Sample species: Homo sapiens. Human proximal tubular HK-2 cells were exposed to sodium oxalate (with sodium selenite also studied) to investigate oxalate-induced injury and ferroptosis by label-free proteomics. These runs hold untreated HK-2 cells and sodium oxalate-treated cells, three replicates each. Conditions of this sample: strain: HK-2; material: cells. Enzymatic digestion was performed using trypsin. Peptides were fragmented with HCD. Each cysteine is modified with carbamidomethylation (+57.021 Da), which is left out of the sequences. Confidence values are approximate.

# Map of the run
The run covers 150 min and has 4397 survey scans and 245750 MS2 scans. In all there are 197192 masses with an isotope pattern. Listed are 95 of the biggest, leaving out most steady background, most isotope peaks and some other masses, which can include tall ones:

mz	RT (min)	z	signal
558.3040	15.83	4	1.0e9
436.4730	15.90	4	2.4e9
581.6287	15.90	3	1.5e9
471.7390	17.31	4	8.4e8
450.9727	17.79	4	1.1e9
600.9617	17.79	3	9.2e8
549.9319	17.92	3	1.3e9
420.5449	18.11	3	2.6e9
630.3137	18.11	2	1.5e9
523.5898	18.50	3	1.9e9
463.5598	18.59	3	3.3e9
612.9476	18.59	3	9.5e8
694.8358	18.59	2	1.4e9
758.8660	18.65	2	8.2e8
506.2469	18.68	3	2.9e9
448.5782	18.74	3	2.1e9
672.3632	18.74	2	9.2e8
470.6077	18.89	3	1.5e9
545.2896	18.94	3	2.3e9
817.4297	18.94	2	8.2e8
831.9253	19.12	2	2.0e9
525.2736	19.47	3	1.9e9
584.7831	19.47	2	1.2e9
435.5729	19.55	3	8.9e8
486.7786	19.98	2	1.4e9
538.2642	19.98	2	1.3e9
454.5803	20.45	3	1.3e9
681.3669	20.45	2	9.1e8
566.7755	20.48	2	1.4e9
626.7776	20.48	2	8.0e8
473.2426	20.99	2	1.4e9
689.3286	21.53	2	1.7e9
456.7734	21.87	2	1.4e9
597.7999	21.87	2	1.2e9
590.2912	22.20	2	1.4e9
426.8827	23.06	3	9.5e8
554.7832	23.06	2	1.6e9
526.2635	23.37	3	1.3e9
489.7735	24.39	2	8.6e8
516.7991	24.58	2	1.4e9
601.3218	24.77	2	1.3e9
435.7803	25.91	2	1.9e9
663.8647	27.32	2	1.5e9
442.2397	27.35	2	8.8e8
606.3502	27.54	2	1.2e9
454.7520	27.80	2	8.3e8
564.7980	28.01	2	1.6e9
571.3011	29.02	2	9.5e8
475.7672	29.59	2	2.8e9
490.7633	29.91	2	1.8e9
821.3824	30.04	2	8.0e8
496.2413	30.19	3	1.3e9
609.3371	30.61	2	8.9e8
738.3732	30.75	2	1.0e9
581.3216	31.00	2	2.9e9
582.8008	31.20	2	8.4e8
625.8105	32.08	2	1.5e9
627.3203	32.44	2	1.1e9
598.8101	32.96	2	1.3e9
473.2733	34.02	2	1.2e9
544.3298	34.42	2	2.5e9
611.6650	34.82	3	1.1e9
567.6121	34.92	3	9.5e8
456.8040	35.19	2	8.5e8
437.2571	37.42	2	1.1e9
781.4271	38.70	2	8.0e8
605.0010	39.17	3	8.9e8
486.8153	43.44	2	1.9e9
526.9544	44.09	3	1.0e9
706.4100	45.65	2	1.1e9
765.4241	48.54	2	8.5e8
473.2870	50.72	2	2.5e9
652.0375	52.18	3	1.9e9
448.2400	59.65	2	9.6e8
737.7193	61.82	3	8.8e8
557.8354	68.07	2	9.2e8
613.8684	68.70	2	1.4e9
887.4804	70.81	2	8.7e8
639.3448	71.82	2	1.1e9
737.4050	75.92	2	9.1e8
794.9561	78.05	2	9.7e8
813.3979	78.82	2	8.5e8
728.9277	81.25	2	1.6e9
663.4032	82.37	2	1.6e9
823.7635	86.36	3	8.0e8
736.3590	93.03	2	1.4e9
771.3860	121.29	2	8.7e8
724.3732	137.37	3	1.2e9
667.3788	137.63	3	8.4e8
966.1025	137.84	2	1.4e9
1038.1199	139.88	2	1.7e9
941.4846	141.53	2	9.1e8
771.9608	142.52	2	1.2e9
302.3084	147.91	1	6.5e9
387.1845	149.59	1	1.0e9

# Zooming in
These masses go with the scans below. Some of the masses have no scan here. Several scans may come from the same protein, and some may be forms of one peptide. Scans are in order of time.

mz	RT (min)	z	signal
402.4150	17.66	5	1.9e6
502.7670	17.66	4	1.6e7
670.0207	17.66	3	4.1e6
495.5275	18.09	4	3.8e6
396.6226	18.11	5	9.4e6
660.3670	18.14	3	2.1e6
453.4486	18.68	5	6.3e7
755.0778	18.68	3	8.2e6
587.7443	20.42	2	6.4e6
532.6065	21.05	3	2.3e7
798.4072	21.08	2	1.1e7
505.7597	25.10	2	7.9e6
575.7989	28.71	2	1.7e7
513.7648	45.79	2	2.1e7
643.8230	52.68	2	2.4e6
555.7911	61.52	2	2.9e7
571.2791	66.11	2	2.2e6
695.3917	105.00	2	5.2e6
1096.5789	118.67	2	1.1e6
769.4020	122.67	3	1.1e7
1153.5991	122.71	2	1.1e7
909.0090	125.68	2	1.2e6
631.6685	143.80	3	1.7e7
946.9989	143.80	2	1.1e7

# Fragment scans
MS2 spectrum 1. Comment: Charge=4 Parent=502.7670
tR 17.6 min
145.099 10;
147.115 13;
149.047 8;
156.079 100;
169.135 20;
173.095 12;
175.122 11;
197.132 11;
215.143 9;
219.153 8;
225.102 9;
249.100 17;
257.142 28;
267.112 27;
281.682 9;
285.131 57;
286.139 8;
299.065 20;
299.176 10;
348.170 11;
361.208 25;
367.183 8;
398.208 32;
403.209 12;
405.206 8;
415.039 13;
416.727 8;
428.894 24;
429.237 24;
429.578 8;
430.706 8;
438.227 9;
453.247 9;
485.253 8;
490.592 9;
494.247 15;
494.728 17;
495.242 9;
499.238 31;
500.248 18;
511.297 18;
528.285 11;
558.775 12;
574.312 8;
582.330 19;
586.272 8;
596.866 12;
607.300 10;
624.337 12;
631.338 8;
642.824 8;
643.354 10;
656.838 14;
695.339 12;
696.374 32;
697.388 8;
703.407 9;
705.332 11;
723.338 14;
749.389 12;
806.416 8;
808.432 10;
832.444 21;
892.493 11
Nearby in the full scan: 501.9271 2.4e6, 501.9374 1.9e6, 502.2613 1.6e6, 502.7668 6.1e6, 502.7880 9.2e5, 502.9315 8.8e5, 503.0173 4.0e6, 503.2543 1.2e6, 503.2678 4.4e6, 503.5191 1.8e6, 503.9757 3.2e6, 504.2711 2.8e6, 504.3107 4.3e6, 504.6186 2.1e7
Interpreted peaks: 156.079 y1 +H; 398.208 y3 +IE; 511.297 y4 +I; 582.330 y5 +A; 696.374 y6 +N; 892.493 y8 +PV; 643.354 y11++ +HQK; 429.237 y11+++; 624.337 y16+++; 285.131 b2 +HF; 499.238 b4 +VD; 586.272 b5 +S; 723.338 b6 +H; 430.706 b7++ +H; 494.728 b8++ +Q; 558.775 b9++ +K; 607.300 b10++ +P; 405.206 b10+++; 656.838 b11++ +V; 438.227 b11+++; 749.389 b13++ +NA; 267.112 y2-H2O; 705.332 b12-NH3++; 257.142 a2; 169.135 PV-CO internal; 197.132 PV internal; 225.102 SH internal; 299.176 NAI internal
Sequence: HFVDSHHQKPVNAIIEH
ID confidence: near certain, 99%
Source protein: Staphylococcal nuclease domain-containing protein 1 (SND1, Q7KZF4)

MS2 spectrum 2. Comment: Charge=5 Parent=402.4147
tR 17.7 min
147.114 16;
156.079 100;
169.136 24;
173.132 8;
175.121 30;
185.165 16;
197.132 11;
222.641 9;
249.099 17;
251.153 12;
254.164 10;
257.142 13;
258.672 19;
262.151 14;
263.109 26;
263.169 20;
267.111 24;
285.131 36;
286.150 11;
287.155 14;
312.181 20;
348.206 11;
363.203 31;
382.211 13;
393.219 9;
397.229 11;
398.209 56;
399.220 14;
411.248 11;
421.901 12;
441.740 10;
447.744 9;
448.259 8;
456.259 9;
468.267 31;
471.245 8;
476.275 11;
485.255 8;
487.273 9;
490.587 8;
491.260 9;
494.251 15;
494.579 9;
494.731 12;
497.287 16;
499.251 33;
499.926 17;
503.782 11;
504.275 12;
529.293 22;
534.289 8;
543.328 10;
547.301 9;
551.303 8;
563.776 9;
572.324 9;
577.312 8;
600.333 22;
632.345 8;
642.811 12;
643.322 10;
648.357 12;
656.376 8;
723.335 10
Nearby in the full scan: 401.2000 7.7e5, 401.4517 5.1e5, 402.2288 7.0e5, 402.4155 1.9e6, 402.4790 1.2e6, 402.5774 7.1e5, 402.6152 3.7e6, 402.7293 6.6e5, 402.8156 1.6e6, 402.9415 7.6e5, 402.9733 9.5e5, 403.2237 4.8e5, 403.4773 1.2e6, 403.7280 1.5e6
Same neutral mass as scan 1, in a different charge state and at about the same time. Shared peaks include that scan's b6, b8++, y1 and y3.
Interpreted peaks: 156.079 y1 +H; 398.209 y3 +IE; 723.335 b6; 494.731 b8++ +HQ; 499.926 b13+++; 267.111 y2-H2O; 257.142 a2; 382.211 PVNA internal
Sequence: HFVDSHHQKPVNAIIEH
ID confidence: toss-up, 50%
Competing matches: another sequence or form - toss-up, 50%
Source protein: Staphylococcal nuclease domain-containing protein 1 (SND1, Q7KZF4), if the peptide is right

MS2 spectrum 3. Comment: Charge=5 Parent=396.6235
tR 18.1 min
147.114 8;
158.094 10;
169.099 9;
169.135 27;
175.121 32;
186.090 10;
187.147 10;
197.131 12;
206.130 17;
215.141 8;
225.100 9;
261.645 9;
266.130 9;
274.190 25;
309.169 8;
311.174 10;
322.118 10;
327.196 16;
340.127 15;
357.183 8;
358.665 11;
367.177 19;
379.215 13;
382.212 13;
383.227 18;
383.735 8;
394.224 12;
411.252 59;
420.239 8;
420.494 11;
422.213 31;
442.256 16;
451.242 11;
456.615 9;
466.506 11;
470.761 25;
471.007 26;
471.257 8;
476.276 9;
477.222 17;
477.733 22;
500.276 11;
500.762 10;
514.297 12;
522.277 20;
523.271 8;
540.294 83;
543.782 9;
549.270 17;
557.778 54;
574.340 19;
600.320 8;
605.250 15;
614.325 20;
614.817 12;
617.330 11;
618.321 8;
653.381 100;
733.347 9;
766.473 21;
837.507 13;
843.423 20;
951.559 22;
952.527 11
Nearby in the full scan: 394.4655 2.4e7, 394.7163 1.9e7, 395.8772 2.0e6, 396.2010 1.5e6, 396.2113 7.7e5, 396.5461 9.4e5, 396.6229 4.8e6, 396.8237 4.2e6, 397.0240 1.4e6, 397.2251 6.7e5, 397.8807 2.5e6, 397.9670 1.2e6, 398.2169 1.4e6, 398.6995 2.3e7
Interpreted peaks: 175.121 y1 +R; 274.190 y2 +V; 411.252 y3 +H; 206.130 y3++; 540.294 y4 +E; 653.381 y5 +I; 327.196 y5++; 766.473 y6 +I; 383.735 y6++; 837.507 y7 +A; 951.559 y8 +N; 476.276 y8++; 574.340 y10++ +PV; 383.227 y10+++; 514.297 y13+++ +HQK; 158.094 y1-NH3; 394.224 y3-NH3; 522.277 y4-H2O; 523.271 y4-NH3; 261.645 y4-H2O++; 169.135 PV-CO internal; 186.090 NA internal; 197.131 PV internal; 225.100 SH internal; 311.174 PVN internal; 322.118 DSH-H2O internal; 340.127 DSH internal; 382.212 PVNA internal
Sequence: VDSHHQKPVNAIIEHVR
ID confidence: near certain, 99%
Source protein: Staphylococcal nuclease domain-containing protein 1 (SND1, Q7KZF4)

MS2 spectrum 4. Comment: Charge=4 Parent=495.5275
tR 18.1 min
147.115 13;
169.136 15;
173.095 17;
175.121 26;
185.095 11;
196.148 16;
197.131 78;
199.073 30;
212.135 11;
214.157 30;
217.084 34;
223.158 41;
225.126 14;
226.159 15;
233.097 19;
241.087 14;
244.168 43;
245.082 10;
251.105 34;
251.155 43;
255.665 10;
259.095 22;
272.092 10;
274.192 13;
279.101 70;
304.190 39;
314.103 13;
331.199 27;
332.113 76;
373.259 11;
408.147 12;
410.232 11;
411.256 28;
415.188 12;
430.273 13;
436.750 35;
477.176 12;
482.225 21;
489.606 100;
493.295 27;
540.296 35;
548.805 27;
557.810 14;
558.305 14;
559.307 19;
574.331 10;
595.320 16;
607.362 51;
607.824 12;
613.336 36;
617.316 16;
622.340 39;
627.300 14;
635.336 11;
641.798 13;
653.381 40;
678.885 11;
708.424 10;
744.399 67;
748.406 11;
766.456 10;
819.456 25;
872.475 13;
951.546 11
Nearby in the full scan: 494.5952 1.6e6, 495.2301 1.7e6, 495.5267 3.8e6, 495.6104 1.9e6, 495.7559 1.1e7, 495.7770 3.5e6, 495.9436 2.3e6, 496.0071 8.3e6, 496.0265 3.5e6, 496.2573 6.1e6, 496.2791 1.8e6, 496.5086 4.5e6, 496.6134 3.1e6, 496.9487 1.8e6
The same neutral mass as scan 3, in a different charge state and at about the same time. Shared peaks include that scan's y1, y2, y3, y4, y5, y6, y8 and y10++.
Interpreted peaks: 175.121 y1 +R; 274.192 y2 +V; 411.256 y3 +H; 540.296 y4 +E; 653.381 y5 +I; 766.456 y6 +I; 951.546 y8 +NA; 574.331 y10++ +PV
Sequence: VDSHHQKPVNAIIEHVR
ID confidence: very likely, 90%
Source protein: Staphylococcal nuclease domain-containing protein 1 (SND1, Q7KZF4)

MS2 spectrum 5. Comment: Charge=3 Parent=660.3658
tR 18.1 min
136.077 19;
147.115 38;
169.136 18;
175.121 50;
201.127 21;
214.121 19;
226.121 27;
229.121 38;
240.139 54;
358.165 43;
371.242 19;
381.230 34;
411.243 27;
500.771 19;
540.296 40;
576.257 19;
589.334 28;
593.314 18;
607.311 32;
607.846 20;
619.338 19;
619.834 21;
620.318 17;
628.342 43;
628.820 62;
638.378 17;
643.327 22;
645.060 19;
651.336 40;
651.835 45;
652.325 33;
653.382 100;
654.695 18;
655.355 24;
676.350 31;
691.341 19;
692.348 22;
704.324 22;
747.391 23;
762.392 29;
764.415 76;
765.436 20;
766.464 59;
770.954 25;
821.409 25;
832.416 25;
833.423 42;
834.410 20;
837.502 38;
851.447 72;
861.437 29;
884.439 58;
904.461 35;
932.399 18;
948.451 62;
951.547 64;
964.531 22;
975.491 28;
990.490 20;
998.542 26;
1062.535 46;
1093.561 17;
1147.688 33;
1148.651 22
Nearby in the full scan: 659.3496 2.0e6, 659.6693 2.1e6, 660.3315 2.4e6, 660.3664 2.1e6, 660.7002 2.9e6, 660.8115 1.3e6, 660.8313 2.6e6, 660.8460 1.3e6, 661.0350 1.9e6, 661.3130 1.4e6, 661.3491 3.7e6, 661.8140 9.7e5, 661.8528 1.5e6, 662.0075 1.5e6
Same neutral mass as scan 4, in a different charge state and at about the same time. Recurring here: that scan's y1, y4, y5, y6 and y8.
Interpreted peaks: 175.121 y1 +R; 411.243 y3 +HV; 540.296 y4 +E; 653.382 y5 +I; 766.464 y6 +I; 837.502 y7 +A; 951.547 y8 +N; 1147.688 y10 +PV; 638.378 y11++ +K; 770.954 y13++ +HQ; 576.257 b5; 704.324 b6 +Q; 832.416 b7 +K; 607.311 b11++; 655.355 b12-NH3++; 654.695 precursor-NH3+++
Sequence: VDSHHQKPVNAIIEHVR
ID confidence: near certain, 99%
Source protein: Staphylococcal nuclease domain-containing protein 1 (SND1, Q7KZF4)

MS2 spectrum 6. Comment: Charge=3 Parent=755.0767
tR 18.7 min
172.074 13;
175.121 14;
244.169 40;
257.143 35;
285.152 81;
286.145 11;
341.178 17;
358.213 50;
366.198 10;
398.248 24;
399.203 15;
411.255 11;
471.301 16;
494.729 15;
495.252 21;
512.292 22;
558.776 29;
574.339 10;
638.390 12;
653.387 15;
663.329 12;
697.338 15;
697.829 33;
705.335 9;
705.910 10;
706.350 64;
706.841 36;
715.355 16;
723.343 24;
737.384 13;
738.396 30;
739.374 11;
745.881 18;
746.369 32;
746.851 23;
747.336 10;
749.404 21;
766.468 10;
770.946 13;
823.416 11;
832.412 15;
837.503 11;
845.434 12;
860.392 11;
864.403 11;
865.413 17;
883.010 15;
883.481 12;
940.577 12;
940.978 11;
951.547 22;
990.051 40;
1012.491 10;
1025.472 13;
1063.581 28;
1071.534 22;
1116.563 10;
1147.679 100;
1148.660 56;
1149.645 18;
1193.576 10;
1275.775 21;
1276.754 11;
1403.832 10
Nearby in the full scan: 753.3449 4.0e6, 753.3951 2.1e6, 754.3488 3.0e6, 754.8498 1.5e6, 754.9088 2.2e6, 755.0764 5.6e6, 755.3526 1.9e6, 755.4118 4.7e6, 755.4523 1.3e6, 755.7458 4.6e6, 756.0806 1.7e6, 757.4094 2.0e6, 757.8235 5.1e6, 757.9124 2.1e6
Relative to scan 1, this peptide measures about 255.17 Da heavier. Recurring here: scan 1's b6, b8++ and b9++. Moved by the same mass: scan 1's y1 to 411.255 (y3 here), y3 to 653.387 (y5 here), y4 to 766.468 (y6 here), y5 to 837.503 (y7 here), y6 to 951.547 (y8 here).
Interpreted peaks: 175.121 y1 +R; 411.255 y3 +HV; 653.387 y5 +IE; 766.468 y6 +I; 837.503 y7 +A; 951.547 y8 +N; 1147.679 y10 +PV; 574.339 y10++; 1275.775 y11 +K; 638.390 y11++; 1403.832 y12 +Q; 770.946 y13++ +H; 883.010 y15++ +SH; 990.051 y17++ +VD; 1063.581 y18++ +F; 723.343 b6; 860.392 b7 +H; 494.729 b8++ +Q; 1116.563 b9 +K; 558.776 b9++; 366.198 b3-H2O; 257.143 a2; 749.404 precursor-NH3+++; 398.248 VNAI internal
Sequence: HFVDSHHQKPVNAIIEHVR
ID confidence: near certain, 99%
Source protein: Staphylococcal nuclease domain-containing protein 1 (SND1, Q7KZF4)

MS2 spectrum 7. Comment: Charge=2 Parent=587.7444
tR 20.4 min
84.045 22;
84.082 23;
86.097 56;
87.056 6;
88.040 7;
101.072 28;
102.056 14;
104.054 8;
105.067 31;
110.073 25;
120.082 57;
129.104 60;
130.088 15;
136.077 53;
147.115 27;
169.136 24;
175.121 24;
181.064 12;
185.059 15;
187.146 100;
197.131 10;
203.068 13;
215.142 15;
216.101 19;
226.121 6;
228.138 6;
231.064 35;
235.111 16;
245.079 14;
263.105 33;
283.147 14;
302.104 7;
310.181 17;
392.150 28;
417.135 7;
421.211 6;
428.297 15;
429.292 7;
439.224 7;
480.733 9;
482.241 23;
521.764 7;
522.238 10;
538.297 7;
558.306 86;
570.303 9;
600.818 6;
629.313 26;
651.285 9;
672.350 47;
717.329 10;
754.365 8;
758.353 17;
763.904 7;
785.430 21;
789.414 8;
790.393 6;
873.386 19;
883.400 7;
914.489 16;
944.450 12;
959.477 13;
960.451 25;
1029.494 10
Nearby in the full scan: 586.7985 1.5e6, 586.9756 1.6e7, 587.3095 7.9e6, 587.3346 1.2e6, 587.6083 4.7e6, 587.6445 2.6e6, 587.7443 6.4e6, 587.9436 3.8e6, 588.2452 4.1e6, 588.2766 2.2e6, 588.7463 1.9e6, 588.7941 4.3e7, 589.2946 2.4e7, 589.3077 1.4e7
Interpreted peaks: 175.121 y1 +R; 482.241 y4 +GYS; 629.313 y5 +F; 758.353 y6 +E; 873.386 y7 +D; 231.064 b2 +DD; 302.104 b3 +A; 417.135 b4 +D; 88.040 a1; 203.068 a2; 392.150 DEF internal; 84.045 imm. E-H2O; 102.056 imm. E; 120.082 imm. F; 136.077 imm. Y
Sequence: DDADEFGYSR
ID confidence: very likely, 95%
Source protein: Staphylococcal nuclease domain-containing protein 1 (SND1, Q7KZF4)

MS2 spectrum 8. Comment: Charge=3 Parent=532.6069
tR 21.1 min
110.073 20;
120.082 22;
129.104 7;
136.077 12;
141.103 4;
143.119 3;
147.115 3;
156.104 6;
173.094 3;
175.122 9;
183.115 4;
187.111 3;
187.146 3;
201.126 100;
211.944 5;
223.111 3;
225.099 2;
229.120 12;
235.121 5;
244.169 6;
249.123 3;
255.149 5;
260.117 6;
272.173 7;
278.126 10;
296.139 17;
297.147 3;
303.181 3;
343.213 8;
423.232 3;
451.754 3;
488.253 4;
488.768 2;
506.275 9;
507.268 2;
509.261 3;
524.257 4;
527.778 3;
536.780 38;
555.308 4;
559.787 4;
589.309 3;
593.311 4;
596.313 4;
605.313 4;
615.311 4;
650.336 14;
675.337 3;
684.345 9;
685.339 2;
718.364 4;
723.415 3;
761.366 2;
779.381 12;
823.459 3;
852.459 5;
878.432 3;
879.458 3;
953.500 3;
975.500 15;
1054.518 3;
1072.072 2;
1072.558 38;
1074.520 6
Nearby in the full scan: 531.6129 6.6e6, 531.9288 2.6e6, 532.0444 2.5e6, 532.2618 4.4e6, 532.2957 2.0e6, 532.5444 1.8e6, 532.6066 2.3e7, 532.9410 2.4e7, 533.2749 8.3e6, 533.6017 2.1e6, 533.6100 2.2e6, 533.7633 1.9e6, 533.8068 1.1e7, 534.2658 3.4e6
Interpreted peaks: 175.122 y1 +R; 272.173 y2 +P; 343.213 y3 +A; 506.275 y4 +Y; 593.311 y5 +S; 650.336 y6 +G; 779.381 y7 +E; 878.432 y8 +V; 975.500 y9 +P; 488.253 y9++; 1072.558 y10 +P; 536.780 y10++; 605.313 y11++ +H; 684.345 y13++ +AS; 229.120 b2 +DI; 524.257 b5 +ASH; 718.364 b7 +PP; 255.149 y2-NH3; 761.366 y7-H2O; 527.778 y10-H2O++; 596.313 y11-H2O++; 675.337 y13-H2O++; 201.126 a2; 225.099 SH internal; 235.121 HP internal; 278.126 ASH-H2O internal; 296.139 ASH internal; 423.232 PPVE internal; 110.073 imm. H; 136.077 imm. Y
Sequence: DIASHPPVEGSYAPR
ID confidence: near certain, 99%
Source protein: Staphylococcal nuclease domain-containing protein 1 (SND1, Q7KZF4)

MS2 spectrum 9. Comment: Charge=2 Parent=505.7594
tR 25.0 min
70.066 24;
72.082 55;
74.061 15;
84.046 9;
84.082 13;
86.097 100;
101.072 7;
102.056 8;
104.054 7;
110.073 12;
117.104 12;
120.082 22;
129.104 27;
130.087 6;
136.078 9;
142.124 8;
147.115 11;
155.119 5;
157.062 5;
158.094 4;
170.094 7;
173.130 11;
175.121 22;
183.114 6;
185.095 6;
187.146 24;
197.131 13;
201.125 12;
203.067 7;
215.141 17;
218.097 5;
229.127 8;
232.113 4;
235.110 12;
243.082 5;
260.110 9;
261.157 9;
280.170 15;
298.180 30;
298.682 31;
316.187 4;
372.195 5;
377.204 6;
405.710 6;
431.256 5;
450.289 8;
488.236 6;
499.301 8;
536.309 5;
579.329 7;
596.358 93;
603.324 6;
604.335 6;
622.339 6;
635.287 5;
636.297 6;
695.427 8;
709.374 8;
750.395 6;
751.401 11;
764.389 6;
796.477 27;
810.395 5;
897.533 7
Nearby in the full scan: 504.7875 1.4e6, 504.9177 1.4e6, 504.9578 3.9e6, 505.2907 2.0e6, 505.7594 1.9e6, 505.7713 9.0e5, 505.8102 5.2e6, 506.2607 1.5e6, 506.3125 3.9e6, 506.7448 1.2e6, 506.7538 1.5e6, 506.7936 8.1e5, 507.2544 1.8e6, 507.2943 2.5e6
Interpreted peaks: 147.115 y1 +K; 261.157 y2 +N; 604.335 y5 +TIE; 751.401 y6 +F; 260.110 b2 +VC; 129.104 y1-H2O; 130.087 y1-NH3; 372.195 y3-H2O; 232.113 a2; 72.082 imm. V; 74.061 imm. T; 84.046 imm. E-H2O; 84.082 imm. K-NH3; 86.097 imm. L/I; 102.056 imm. E; 120.082 imm. F
Sequence: VCFTIENK
ID confidence: toss-up, 50%
Competing matches: another sequence or form - toss-up, 50%
Source protein: Staphylococcal nuclease domain-containing protein 1 (SND1, Q7KZF4), if the peptide is right

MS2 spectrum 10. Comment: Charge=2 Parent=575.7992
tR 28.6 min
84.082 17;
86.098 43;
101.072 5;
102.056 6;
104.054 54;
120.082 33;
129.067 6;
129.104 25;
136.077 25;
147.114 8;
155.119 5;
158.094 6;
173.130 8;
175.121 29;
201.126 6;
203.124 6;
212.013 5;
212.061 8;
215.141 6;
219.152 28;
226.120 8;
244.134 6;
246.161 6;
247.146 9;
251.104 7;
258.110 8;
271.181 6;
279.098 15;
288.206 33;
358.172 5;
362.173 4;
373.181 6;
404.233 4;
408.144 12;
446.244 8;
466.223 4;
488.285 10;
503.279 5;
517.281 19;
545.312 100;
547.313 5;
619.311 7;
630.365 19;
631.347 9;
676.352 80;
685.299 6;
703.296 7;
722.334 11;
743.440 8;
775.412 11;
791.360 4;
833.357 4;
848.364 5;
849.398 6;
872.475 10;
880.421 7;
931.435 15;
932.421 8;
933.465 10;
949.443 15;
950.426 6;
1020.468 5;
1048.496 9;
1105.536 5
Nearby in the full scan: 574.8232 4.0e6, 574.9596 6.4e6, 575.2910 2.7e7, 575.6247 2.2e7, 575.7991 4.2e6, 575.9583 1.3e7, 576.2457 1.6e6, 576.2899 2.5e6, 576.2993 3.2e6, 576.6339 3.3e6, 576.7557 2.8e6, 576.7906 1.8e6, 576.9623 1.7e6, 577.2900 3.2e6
Interpreted peaks: 175.121 y1 +R; 246.161 y2 +A; 446.244 y4 +AE; 517.281 y5 +A; 630.365 y6 +L; 743.440 y7 +L; 872.475 y8 +E; 279.098 b2 +YD; 408.144 b3 +E; 158.094 y1-NH3; 358.172 y3-NH3; 251.104 a2; 86.098 imm. L/I; 102.056 imm. E; 136.077 imm. Y
Sequence: YDELLAAEAR
ID confidence: near certain, 99%
Source protein: Staphylococcal nuclease domain-containing protein 1 (SND1, Q7KZF4)

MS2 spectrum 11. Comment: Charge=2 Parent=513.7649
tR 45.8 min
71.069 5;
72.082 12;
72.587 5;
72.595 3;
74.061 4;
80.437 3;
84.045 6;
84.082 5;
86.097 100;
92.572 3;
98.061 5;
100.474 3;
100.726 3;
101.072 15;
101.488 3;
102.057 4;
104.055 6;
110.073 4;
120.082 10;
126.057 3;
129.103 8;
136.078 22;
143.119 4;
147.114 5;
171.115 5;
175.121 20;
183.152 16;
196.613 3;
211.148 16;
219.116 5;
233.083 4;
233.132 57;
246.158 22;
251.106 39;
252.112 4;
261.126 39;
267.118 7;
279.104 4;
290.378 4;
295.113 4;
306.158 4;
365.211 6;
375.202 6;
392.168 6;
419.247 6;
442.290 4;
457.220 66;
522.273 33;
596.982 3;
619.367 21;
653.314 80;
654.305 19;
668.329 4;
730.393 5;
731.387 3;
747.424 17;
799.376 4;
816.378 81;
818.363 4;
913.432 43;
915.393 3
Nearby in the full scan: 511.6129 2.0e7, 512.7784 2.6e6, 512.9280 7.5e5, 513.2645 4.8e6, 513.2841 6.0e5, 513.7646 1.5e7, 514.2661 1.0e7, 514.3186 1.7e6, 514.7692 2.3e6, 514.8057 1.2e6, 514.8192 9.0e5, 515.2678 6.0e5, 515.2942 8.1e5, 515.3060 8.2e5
Interpreted peaks: 175.121 y1 +R; 246.158 y2 +A; 375.202 y3 +E; 522.273 y4 +F; 653.314 y5 +M; 816.378 y6 +Y; 913.432 y7 +P; 457.220 y7++; 211.148 b2 +IP; 183.152 a2; 233.132 PY-CO internal; 261.126 PY internal; 267.118 YM-CO internal; 295.113 YM internal; 392.168 PYM internal; 84.045 imm. E-H2O; 86.097 imm. L/I; 102.057 imm. E; 104.055 imm. M; 120.082 imm. F; 136.078 imm. Y
Sequence: IPYMFEAR
ID confidence: near certain, 99%
Source protein: Staphylococcal nuclease domain-containing protein 1 (SND1, Q7KZF4)

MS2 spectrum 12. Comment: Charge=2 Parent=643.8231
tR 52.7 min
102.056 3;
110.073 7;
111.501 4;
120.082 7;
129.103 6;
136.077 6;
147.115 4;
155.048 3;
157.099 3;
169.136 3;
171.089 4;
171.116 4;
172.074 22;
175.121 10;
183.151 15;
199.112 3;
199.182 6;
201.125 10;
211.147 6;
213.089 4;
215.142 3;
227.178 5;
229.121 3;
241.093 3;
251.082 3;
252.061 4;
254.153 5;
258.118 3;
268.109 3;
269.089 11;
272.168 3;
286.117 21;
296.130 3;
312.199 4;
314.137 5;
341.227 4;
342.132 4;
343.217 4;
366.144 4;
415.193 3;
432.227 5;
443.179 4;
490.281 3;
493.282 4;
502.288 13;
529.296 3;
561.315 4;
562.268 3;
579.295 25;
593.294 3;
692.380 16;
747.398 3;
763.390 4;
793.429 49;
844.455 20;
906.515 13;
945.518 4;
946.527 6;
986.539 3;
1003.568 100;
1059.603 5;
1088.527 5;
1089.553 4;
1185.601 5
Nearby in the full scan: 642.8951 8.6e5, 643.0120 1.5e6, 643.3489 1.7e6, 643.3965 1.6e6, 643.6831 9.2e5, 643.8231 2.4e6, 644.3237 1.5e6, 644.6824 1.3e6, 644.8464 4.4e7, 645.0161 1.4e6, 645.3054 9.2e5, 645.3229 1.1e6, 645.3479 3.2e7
Interpreted peaks: 175.121 y1 +R; 343.217 y3 +PA; 490.281 y4 +F; 561.315 y5 +A; 747.398 y6 +W; 844.455 y7 +P; 1088.527 y9 +DE; 593.294 y10++ +P; 199.112 b2 +TP; 314.137 b3 +D; 443.179 b4 +E; 296.130 b3-H2O; 171.116 a2; 102.056 imm. E; 120.082 imm. F
Sequence: TPDEPWAFPAR
ID confidence: very likely, 90%
Source protein: Staphylococcal nuclease domain-containing protein 1 (SND1, Q7KZF4)

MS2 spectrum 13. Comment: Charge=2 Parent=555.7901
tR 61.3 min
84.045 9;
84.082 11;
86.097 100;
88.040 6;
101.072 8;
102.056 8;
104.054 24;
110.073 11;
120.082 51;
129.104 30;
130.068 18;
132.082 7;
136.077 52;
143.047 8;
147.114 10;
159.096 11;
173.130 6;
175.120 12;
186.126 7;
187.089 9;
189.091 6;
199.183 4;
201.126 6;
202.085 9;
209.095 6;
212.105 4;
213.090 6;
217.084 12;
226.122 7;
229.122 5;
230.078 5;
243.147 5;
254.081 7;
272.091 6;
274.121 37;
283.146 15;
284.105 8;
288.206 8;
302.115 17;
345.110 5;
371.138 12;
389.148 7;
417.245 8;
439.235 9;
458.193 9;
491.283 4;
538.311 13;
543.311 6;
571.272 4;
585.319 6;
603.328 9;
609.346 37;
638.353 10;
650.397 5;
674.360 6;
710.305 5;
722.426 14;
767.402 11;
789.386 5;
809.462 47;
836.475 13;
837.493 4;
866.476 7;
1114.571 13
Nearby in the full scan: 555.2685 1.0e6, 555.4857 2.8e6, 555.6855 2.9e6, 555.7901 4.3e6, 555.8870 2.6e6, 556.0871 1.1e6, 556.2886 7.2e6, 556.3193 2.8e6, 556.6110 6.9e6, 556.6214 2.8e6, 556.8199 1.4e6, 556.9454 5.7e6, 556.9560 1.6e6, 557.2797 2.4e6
Interpreted peaks: 175.120 y1 +R; 439.235 y3 +YT; 538.311 y4 +V; 609.346 y5 +A; 722.426 y6 +I; 809.462 y7 +S; 302.115 b2 +DW; 389.148 b3 +S; 284.105 b2-H2O; 371.138 b3-H2O; 88.040 a1; 274.121 a2; 173.130 SI-CO internal; 201.126 SI internal; 86.097 imm. L/I; 136.077 imm. Y; 159.096 imm. W
Sequence: DWSIAVYTR
ID confidence: near certain, 99%
Source protein: Staphylococcal nuclease domain-containing protein 1 (SND1, Q7KZF4)

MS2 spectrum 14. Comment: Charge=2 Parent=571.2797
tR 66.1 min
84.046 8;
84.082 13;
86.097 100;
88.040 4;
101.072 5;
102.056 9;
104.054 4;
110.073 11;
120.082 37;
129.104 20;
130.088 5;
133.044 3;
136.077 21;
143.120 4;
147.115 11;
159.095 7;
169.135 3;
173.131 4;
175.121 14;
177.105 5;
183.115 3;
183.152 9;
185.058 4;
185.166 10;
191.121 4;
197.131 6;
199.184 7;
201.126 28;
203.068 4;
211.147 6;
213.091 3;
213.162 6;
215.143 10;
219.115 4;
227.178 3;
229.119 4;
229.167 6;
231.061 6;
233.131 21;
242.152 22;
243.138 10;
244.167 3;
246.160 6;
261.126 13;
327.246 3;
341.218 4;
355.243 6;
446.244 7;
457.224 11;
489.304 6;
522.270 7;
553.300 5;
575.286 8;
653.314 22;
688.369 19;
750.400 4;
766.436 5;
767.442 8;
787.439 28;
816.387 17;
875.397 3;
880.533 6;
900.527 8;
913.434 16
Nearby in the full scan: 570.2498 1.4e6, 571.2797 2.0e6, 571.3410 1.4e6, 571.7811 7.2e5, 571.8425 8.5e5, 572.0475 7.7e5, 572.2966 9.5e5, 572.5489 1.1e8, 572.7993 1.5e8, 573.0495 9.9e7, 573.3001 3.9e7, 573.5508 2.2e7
Relative to scan 11, this peptide measures about 115.03 Da heavier. Shared peaks include scan 11's y1, y2, y4, y5, y6, y7 and y7++.
Interpreted peaks: 175.121 y1 +R; 246.160 y2 +A; 522.270 y4 +FE; 653.314 y5 +M; 816.387 y6 +Y; 913.434 y7 +P; 457.224 y7++; 229.119 b2 +DI; 88.040 a1; 201.126 a2; 183.152 IP-CO internal; 211.147 IP internal; 233.131 PY-CO internal; 261.126 PY internal; 84.046 imm. E-H2O; 86.097 imm. L/I; 102.056 imm. E; 104.054 imm. M; 120.082 imm. F; 136.077 imm. Y
Sequence: DIPYMFEAR
ID confidence: near certain, 99%
Source protein: Staphylococcal nuclease domain-containing protein 1 (SND1, Q7KZF4)

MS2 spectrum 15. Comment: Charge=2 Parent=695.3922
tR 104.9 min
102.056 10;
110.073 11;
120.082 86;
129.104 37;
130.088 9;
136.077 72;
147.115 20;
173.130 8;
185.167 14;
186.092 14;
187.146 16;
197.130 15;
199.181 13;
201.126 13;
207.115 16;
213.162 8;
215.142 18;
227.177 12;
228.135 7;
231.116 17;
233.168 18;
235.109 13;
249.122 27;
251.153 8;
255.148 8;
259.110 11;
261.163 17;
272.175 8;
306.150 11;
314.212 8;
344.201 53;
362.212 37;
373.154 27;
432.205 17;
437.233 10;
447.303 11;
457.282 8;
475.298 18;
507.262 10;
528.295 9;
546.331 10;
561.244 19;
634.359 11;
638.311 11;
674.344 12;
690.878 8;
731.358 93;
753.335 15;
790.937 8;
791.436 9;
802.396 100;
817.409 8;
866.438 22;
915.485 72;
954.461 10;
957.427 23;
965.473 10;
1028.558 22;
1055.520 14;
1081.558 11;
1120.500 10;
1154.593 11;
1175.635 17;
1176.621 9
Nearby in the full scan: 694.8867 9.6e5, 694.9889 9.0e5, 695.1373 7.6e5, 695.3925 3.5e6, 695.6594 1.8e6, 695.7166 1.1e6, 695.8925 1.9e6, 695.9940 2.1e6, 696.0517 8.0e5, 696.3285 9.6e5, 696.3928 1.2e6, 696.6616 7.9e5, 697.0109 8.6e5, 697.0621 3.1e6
Interpreted peaks: 272.175 y2 +PR; 432.205 y3 +C; 561.244 y4 +E; 674.344 y5 +I; 731.358 y6 +G; 802.396 y7 +A; 915.485 y8 +L; 1028.558 y9 +L; 1175.635 y10 +F; 215.142 b2 +IT; 362.212 b3 +F; 475.298 b4 +L; 255.148 y2-NH3; 197.130 b2-H2O; 344.201 b3-H2O; 457.282 b4-H2O; 187.146 a2; 447.303 a4; 199.181 LL-CO internal; 227.177 LL internal; 233.168 FL-CO internal; 261.163 FL internal; 102.056 imm. E; 120.082 imm. F
Sequence: ITFLLAGIECPR
ID confidence: near certain, 99%
Source protein: Staphylococcal nuclease domain-containing protein 1 (SND1, Q7KZF4)

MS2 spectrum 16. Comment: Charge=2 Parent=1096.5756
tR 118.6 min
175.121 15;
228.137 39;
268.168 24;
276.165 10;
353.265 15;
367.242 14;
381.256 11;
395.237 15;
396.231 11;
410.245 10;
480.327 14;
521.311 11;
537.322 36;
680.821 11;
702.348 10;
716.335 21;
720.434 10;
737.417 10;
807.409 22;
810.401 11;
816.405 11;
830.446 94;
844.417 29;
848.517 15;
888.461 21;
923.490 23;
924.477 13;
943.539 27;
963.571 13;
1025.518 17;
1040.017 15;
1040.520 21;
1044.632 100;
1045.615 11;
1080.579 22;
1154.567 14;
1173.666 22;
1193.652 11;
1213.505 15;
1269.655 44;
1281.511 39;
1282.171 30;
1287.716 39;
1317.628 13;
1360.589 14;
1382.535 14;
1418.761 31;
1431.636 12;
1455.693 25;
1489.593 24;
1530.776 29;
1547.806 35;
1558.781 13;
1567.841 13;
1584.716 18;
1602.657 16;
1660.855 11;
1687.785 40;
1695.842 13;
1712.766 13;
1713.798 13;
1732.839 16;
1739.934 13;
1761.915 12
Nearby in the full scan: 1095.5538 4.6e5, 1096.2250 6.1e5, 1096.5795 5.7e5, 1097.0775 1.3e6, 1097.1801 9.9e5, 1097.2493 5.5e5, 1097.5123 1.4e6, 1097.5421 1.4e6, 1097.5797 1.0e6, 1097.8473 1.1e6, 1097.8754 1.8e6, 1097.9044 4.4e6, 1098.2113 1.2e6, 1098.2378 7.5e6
Interpreted peaks: 1025.518 y9; 1269.655 y11 +PF; 1455.693 y13 +GE; 1584.716 y14 +E; 1040.017 y19++; 268.168 b3 +LPG; 381.256 b4 +L; 480.327 b5 +V; 737.417 b7 +QE; 923.490 b9 +GE; 1154.567 y10-H2O; 1040.520 y19++ isotope
Sequence: LPGLVQEGEPFSEEATLFTK
ID confidence: very likely, 85%
Competing matches: another sequence or form - long shot, 15%
Source protein: Staphylococcal nuclease domain-containing protein 1 (SND1, Q7KZF4)

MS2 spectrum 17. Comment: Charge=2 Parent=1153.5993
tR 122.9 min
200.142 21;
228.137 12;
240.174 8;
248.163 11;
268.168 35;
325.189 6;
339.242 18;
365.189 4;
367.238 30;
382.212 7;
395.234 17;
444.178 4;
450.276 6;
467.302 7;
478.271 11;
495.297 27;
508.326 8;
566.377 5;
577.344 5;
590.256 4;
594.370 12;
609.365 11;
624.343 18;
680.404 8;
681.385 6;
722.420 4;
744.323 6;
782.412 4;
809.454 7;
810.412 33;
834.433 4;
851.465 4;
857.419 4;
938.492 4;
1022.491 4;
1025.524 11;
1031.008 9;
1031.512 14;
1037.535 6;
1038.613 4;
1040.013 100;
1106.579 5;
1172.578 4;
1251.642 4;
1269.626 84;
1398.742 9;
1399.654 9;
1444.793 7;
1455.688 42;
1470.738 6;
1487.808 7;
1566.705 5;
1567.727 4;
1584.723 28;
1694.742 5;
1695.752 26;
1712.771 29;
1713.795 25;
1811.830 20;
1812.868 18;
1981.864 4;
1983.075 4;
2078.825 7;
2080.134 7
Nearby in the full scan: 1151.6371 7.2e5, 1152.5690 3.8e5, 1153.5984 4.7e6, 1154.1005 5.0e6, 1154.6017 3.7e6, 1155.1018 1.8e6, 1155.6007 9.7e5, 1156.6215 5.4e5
Against scan 16, the neutral mass is about 114.05 Da heavier. Shared peaks include scan 16's y9, y13, y14 and y19++. Moved by the same mass: that scan's b3 to 382.212 (b4 here), b4 to 495.297 (b5 here), b5 to 594.370 (b6 here), b7 to 851.465 (b8 here), b9 to 1037.535 (b10 here).
Interpreted peaks: 248.163 y2 +TK; 395.234 y3 +F; 508.326 y4 +L; 609.365 y5 +T; 680.404 y6 +A; 809.454 y7 +E; 938.492 y8 +E; 1025.524 y9 +S; 1172.578 y10 +F; 1269.626 y11 +P; 1455.688 y13 +GE; 1584.723 y14 +E; 1712.771 y15 +Q; 1040.013 y19++; 228.137 b2 +NL; 325.189 b3 +P; 382.212 b4 +G; 495.297 b5 +L; 594.370 b6 +V; 722.420 b7 +Q; 851.465 b8 +E; 1037.535 b10 +GE; 1251.642 y11-H2O; 1566.705 y14-H2O; 1567.727 y14-NH3; 1695.752 y15-NH3; 1031.008 y19-H2O++; 1031.512 y19-NH3++; 365.189 b4-NH3; 478.271 b5-NH3; 577.344 b6-NH3; 834.433 b8-NH3; 200.142 a2; 467.302 a5; 268.168 LPG internal; 367.238 PGLV internal; 444.178 QEGE internal; 624.343 PGLVQE internal
Sequence: NLPGLVQEGEPFSEEATLFTK
ID confidence: near certain, 99%
Source protein: Staphylococcal nuclease domain-containing protein 1 (SND1, Q7KZF4)

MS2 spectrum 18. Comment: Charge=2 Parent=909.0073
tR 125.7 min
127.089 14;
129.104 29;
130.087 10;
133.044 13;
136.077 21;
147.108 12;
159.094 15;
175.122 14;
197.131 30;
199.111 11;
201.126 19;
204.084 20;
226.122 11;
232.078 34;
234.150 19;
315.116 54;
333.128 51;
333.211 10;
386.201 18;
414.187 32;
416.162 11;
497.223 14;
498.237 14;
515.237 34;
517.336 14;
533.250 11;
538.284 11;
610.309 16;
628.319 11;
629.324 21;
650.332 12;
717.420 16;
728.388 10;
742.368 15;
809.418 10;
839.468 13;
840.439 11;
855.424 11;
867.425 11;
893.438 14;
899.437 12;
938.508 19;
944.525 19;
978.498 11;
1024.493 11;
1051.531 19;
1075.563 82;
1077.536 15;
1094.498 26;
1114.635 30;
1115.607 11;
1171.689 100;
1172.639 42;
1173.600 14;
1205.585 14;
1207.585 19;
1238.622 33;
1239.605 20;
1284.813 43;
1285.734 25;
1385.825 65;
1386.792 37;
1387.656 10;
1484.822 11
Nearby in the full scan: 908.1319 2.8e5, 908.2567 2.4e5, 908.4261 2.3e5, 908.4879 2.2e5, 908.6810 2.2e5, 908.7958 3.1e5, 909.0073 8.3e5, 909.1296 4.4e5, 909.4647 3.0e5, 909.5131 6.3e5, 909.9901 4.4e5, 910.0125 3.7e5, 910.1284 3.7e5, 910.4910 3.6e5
Interpreted peaks: 234.150 y2 +SK; 333.211 y3 +V; 517.336 y5 +AL; 717.420 y7 +AE; 944.525 y9 +NI; 1114.635 y11 +GI; 1171.689 y12 +G; 1385.825 y14 +TI; 232.078 b2 +CA; 333.128 b3 +T; 533.250 b5 +VT; 129.104 y1-H2O; 130.087 y1-NH3; 315.116 b3-H2O; 414.187 b4-H2O; 515.237 b5-H2O; 628.319 b6-H2O; 742.368 b8-H2O; 855.424 b9-H2O; 133.044 a1; 204.084 a2
Sequence: CATVTIGGINIAEALVSK
ID confidence: near certain, 99%
Source protein: Staphylococcal nuclease domain-containing protein 1 (SND1, Q7KZF4)

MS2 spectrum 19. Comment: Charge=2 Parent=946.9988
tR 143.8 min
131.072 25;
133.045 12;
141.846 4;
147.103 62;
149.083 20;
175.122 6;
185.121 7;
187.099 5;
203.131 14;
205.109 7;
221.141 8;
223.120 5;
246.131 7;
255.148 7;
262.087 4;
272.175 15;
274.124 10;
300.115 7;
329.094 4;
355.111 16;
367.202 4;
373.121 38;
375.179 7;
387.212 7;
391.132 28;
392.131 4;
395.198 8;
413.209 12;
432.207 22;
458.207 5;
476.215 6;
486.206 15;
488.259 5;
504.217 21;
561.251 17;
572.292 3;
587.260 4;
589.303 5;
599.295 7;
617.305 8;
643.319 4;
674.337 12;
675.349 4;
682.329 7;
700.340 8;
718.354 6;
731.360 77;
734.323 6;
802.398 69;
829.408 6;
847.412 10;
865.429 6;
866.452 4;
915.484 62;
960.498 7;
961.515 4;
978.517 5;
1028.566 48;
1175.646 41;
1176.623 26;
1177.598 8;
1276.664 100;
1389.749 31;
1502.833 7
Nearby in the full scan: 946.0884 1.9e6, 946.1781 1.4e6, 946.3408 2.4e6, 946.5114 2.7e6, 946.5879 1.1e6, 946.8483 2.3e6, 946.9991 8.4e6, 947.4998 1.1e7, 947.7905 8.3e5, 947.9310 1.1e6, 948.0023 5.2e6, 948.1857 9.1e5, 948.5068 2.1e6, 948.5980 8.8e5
Compared with scan 15, this peptide measures about 503.21 Da heavier. Recurring here: that scan's y3, y4, y5, y6, y7, y8, y9 and y10. Shifted by that mass: scan 15's b2 to 718.354 (b6 here), b3 to 865.429 (b7 here), b4 to 978.517 (b8 here).
Interpreted peaks: 175.122 y1 +R; 272.175 y2 +P; 432.207 y3 +C; 561.251 y4 +E; 674.337 y5 +I; 731.360 y6 +G; 802.398 y7 +A; 915.484 y8 +L; 1028.566 y9 +L; 1175.646 y10 +F; 391.132 b3 +ETC; 504.217 b4 +L; 617.305 b5 +I; 718.354 b6 +T; 865.429 b7 +F; 978.517 b8 +L; 255.148 y2-NH3; 373.121 b3-H2O; 486.206 b4-H2O; 599.295 b5-H2O; 700.340 b6-H2O; 847.412 b7-H2O; 960.498 b8-H2O; 246.131 CL-CO internal; 262.087 TC internal; 274.124 CL internal; 387.212 CLI internal; 488.259 TCLI internal; 133.045 imm. C(cam)
Sequence: ETCLITFLLAGIECPR
ID confidence: near certain, 99%
Source protein: Staphylococcal nuclease domain-containing protein 1 (SND1, Q7KZF4)

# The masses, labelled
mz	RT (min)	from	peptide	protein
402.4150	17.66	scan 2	HFVDSHHQKPVNAIIEH (uncertain)	SND1, if the peptide is right
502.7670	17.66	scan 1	HFVDSHHQKPVNAIIEH	SND1
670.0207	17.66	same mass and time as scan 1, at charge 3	HFVDSHHQKPVNAIIEH	SND1
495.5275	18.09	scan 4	VDSHHQKPVNAIIEHVR	SND1
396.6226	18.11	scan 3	VDSHHQKPVNAIIEHVR	SND1
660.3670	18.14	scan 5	VDSHHQKPVNAIIEHVR	SND1
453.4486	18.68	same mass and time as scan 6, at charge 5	HFVDSHHQKPVNAIIEHVR	SND1
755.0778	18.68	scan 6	HFVDSHHQKPVNAIIEHVR	SND1
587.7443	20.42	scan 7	DDADEFGYSR	SND1
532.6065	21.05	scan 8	DIASHPPVEGSYAPR	SND1
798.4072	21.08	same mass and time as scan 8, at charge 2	DIASHPPVEGSYAPR	SND1
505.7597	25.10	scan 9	VCFTIENK (uncertain)	SND1, if the peptide is right
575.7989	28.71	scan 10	YDELLAAEAR	SND1
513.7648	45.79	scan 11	IPYMFEAR	SND1
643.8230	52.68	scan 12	TPDEPWAFPAR	SND1
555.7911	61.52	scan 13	DWSIAVYTR	SND1
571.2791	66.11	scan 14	DIPYMFEAR	SND1
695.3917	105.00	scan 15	ITFLLAGIECPR	SND1
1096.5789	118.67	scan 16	LPGLVQEGEPFSEEATLFTK	SND1
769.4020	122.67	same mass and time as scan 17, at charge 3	NLPGLVQEGEPFSEEATLFTK	SND1
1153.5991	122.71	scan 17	NLPGLVQEGEPFSEEATLFTK	SND1
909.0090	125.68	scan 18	CATVTIGGINIAEALVSK	SND1
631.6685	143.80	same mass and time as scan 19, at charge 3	ETCLITFLLAGIECPR	SND1
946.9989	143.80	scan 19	ETCLITFLLAGIECPR	SND1

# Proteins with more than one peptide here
- Scans 1, 3, 4, 5, 6, 7, 8, 10, 11, 12, 13, 14, 15, 16, 17, 18 and 19: 15 peptides of Staphylococcal nuclease domain-containing protein 1 (SND1, Q7KZF4). These scans cover residues 73-83, 185-203, 298-306, 395-403, 440-457, 476-485, 547-562, 566-586, 717-731 and 901-910 of its 910 residues. Scans 2 and 9 may belong here too.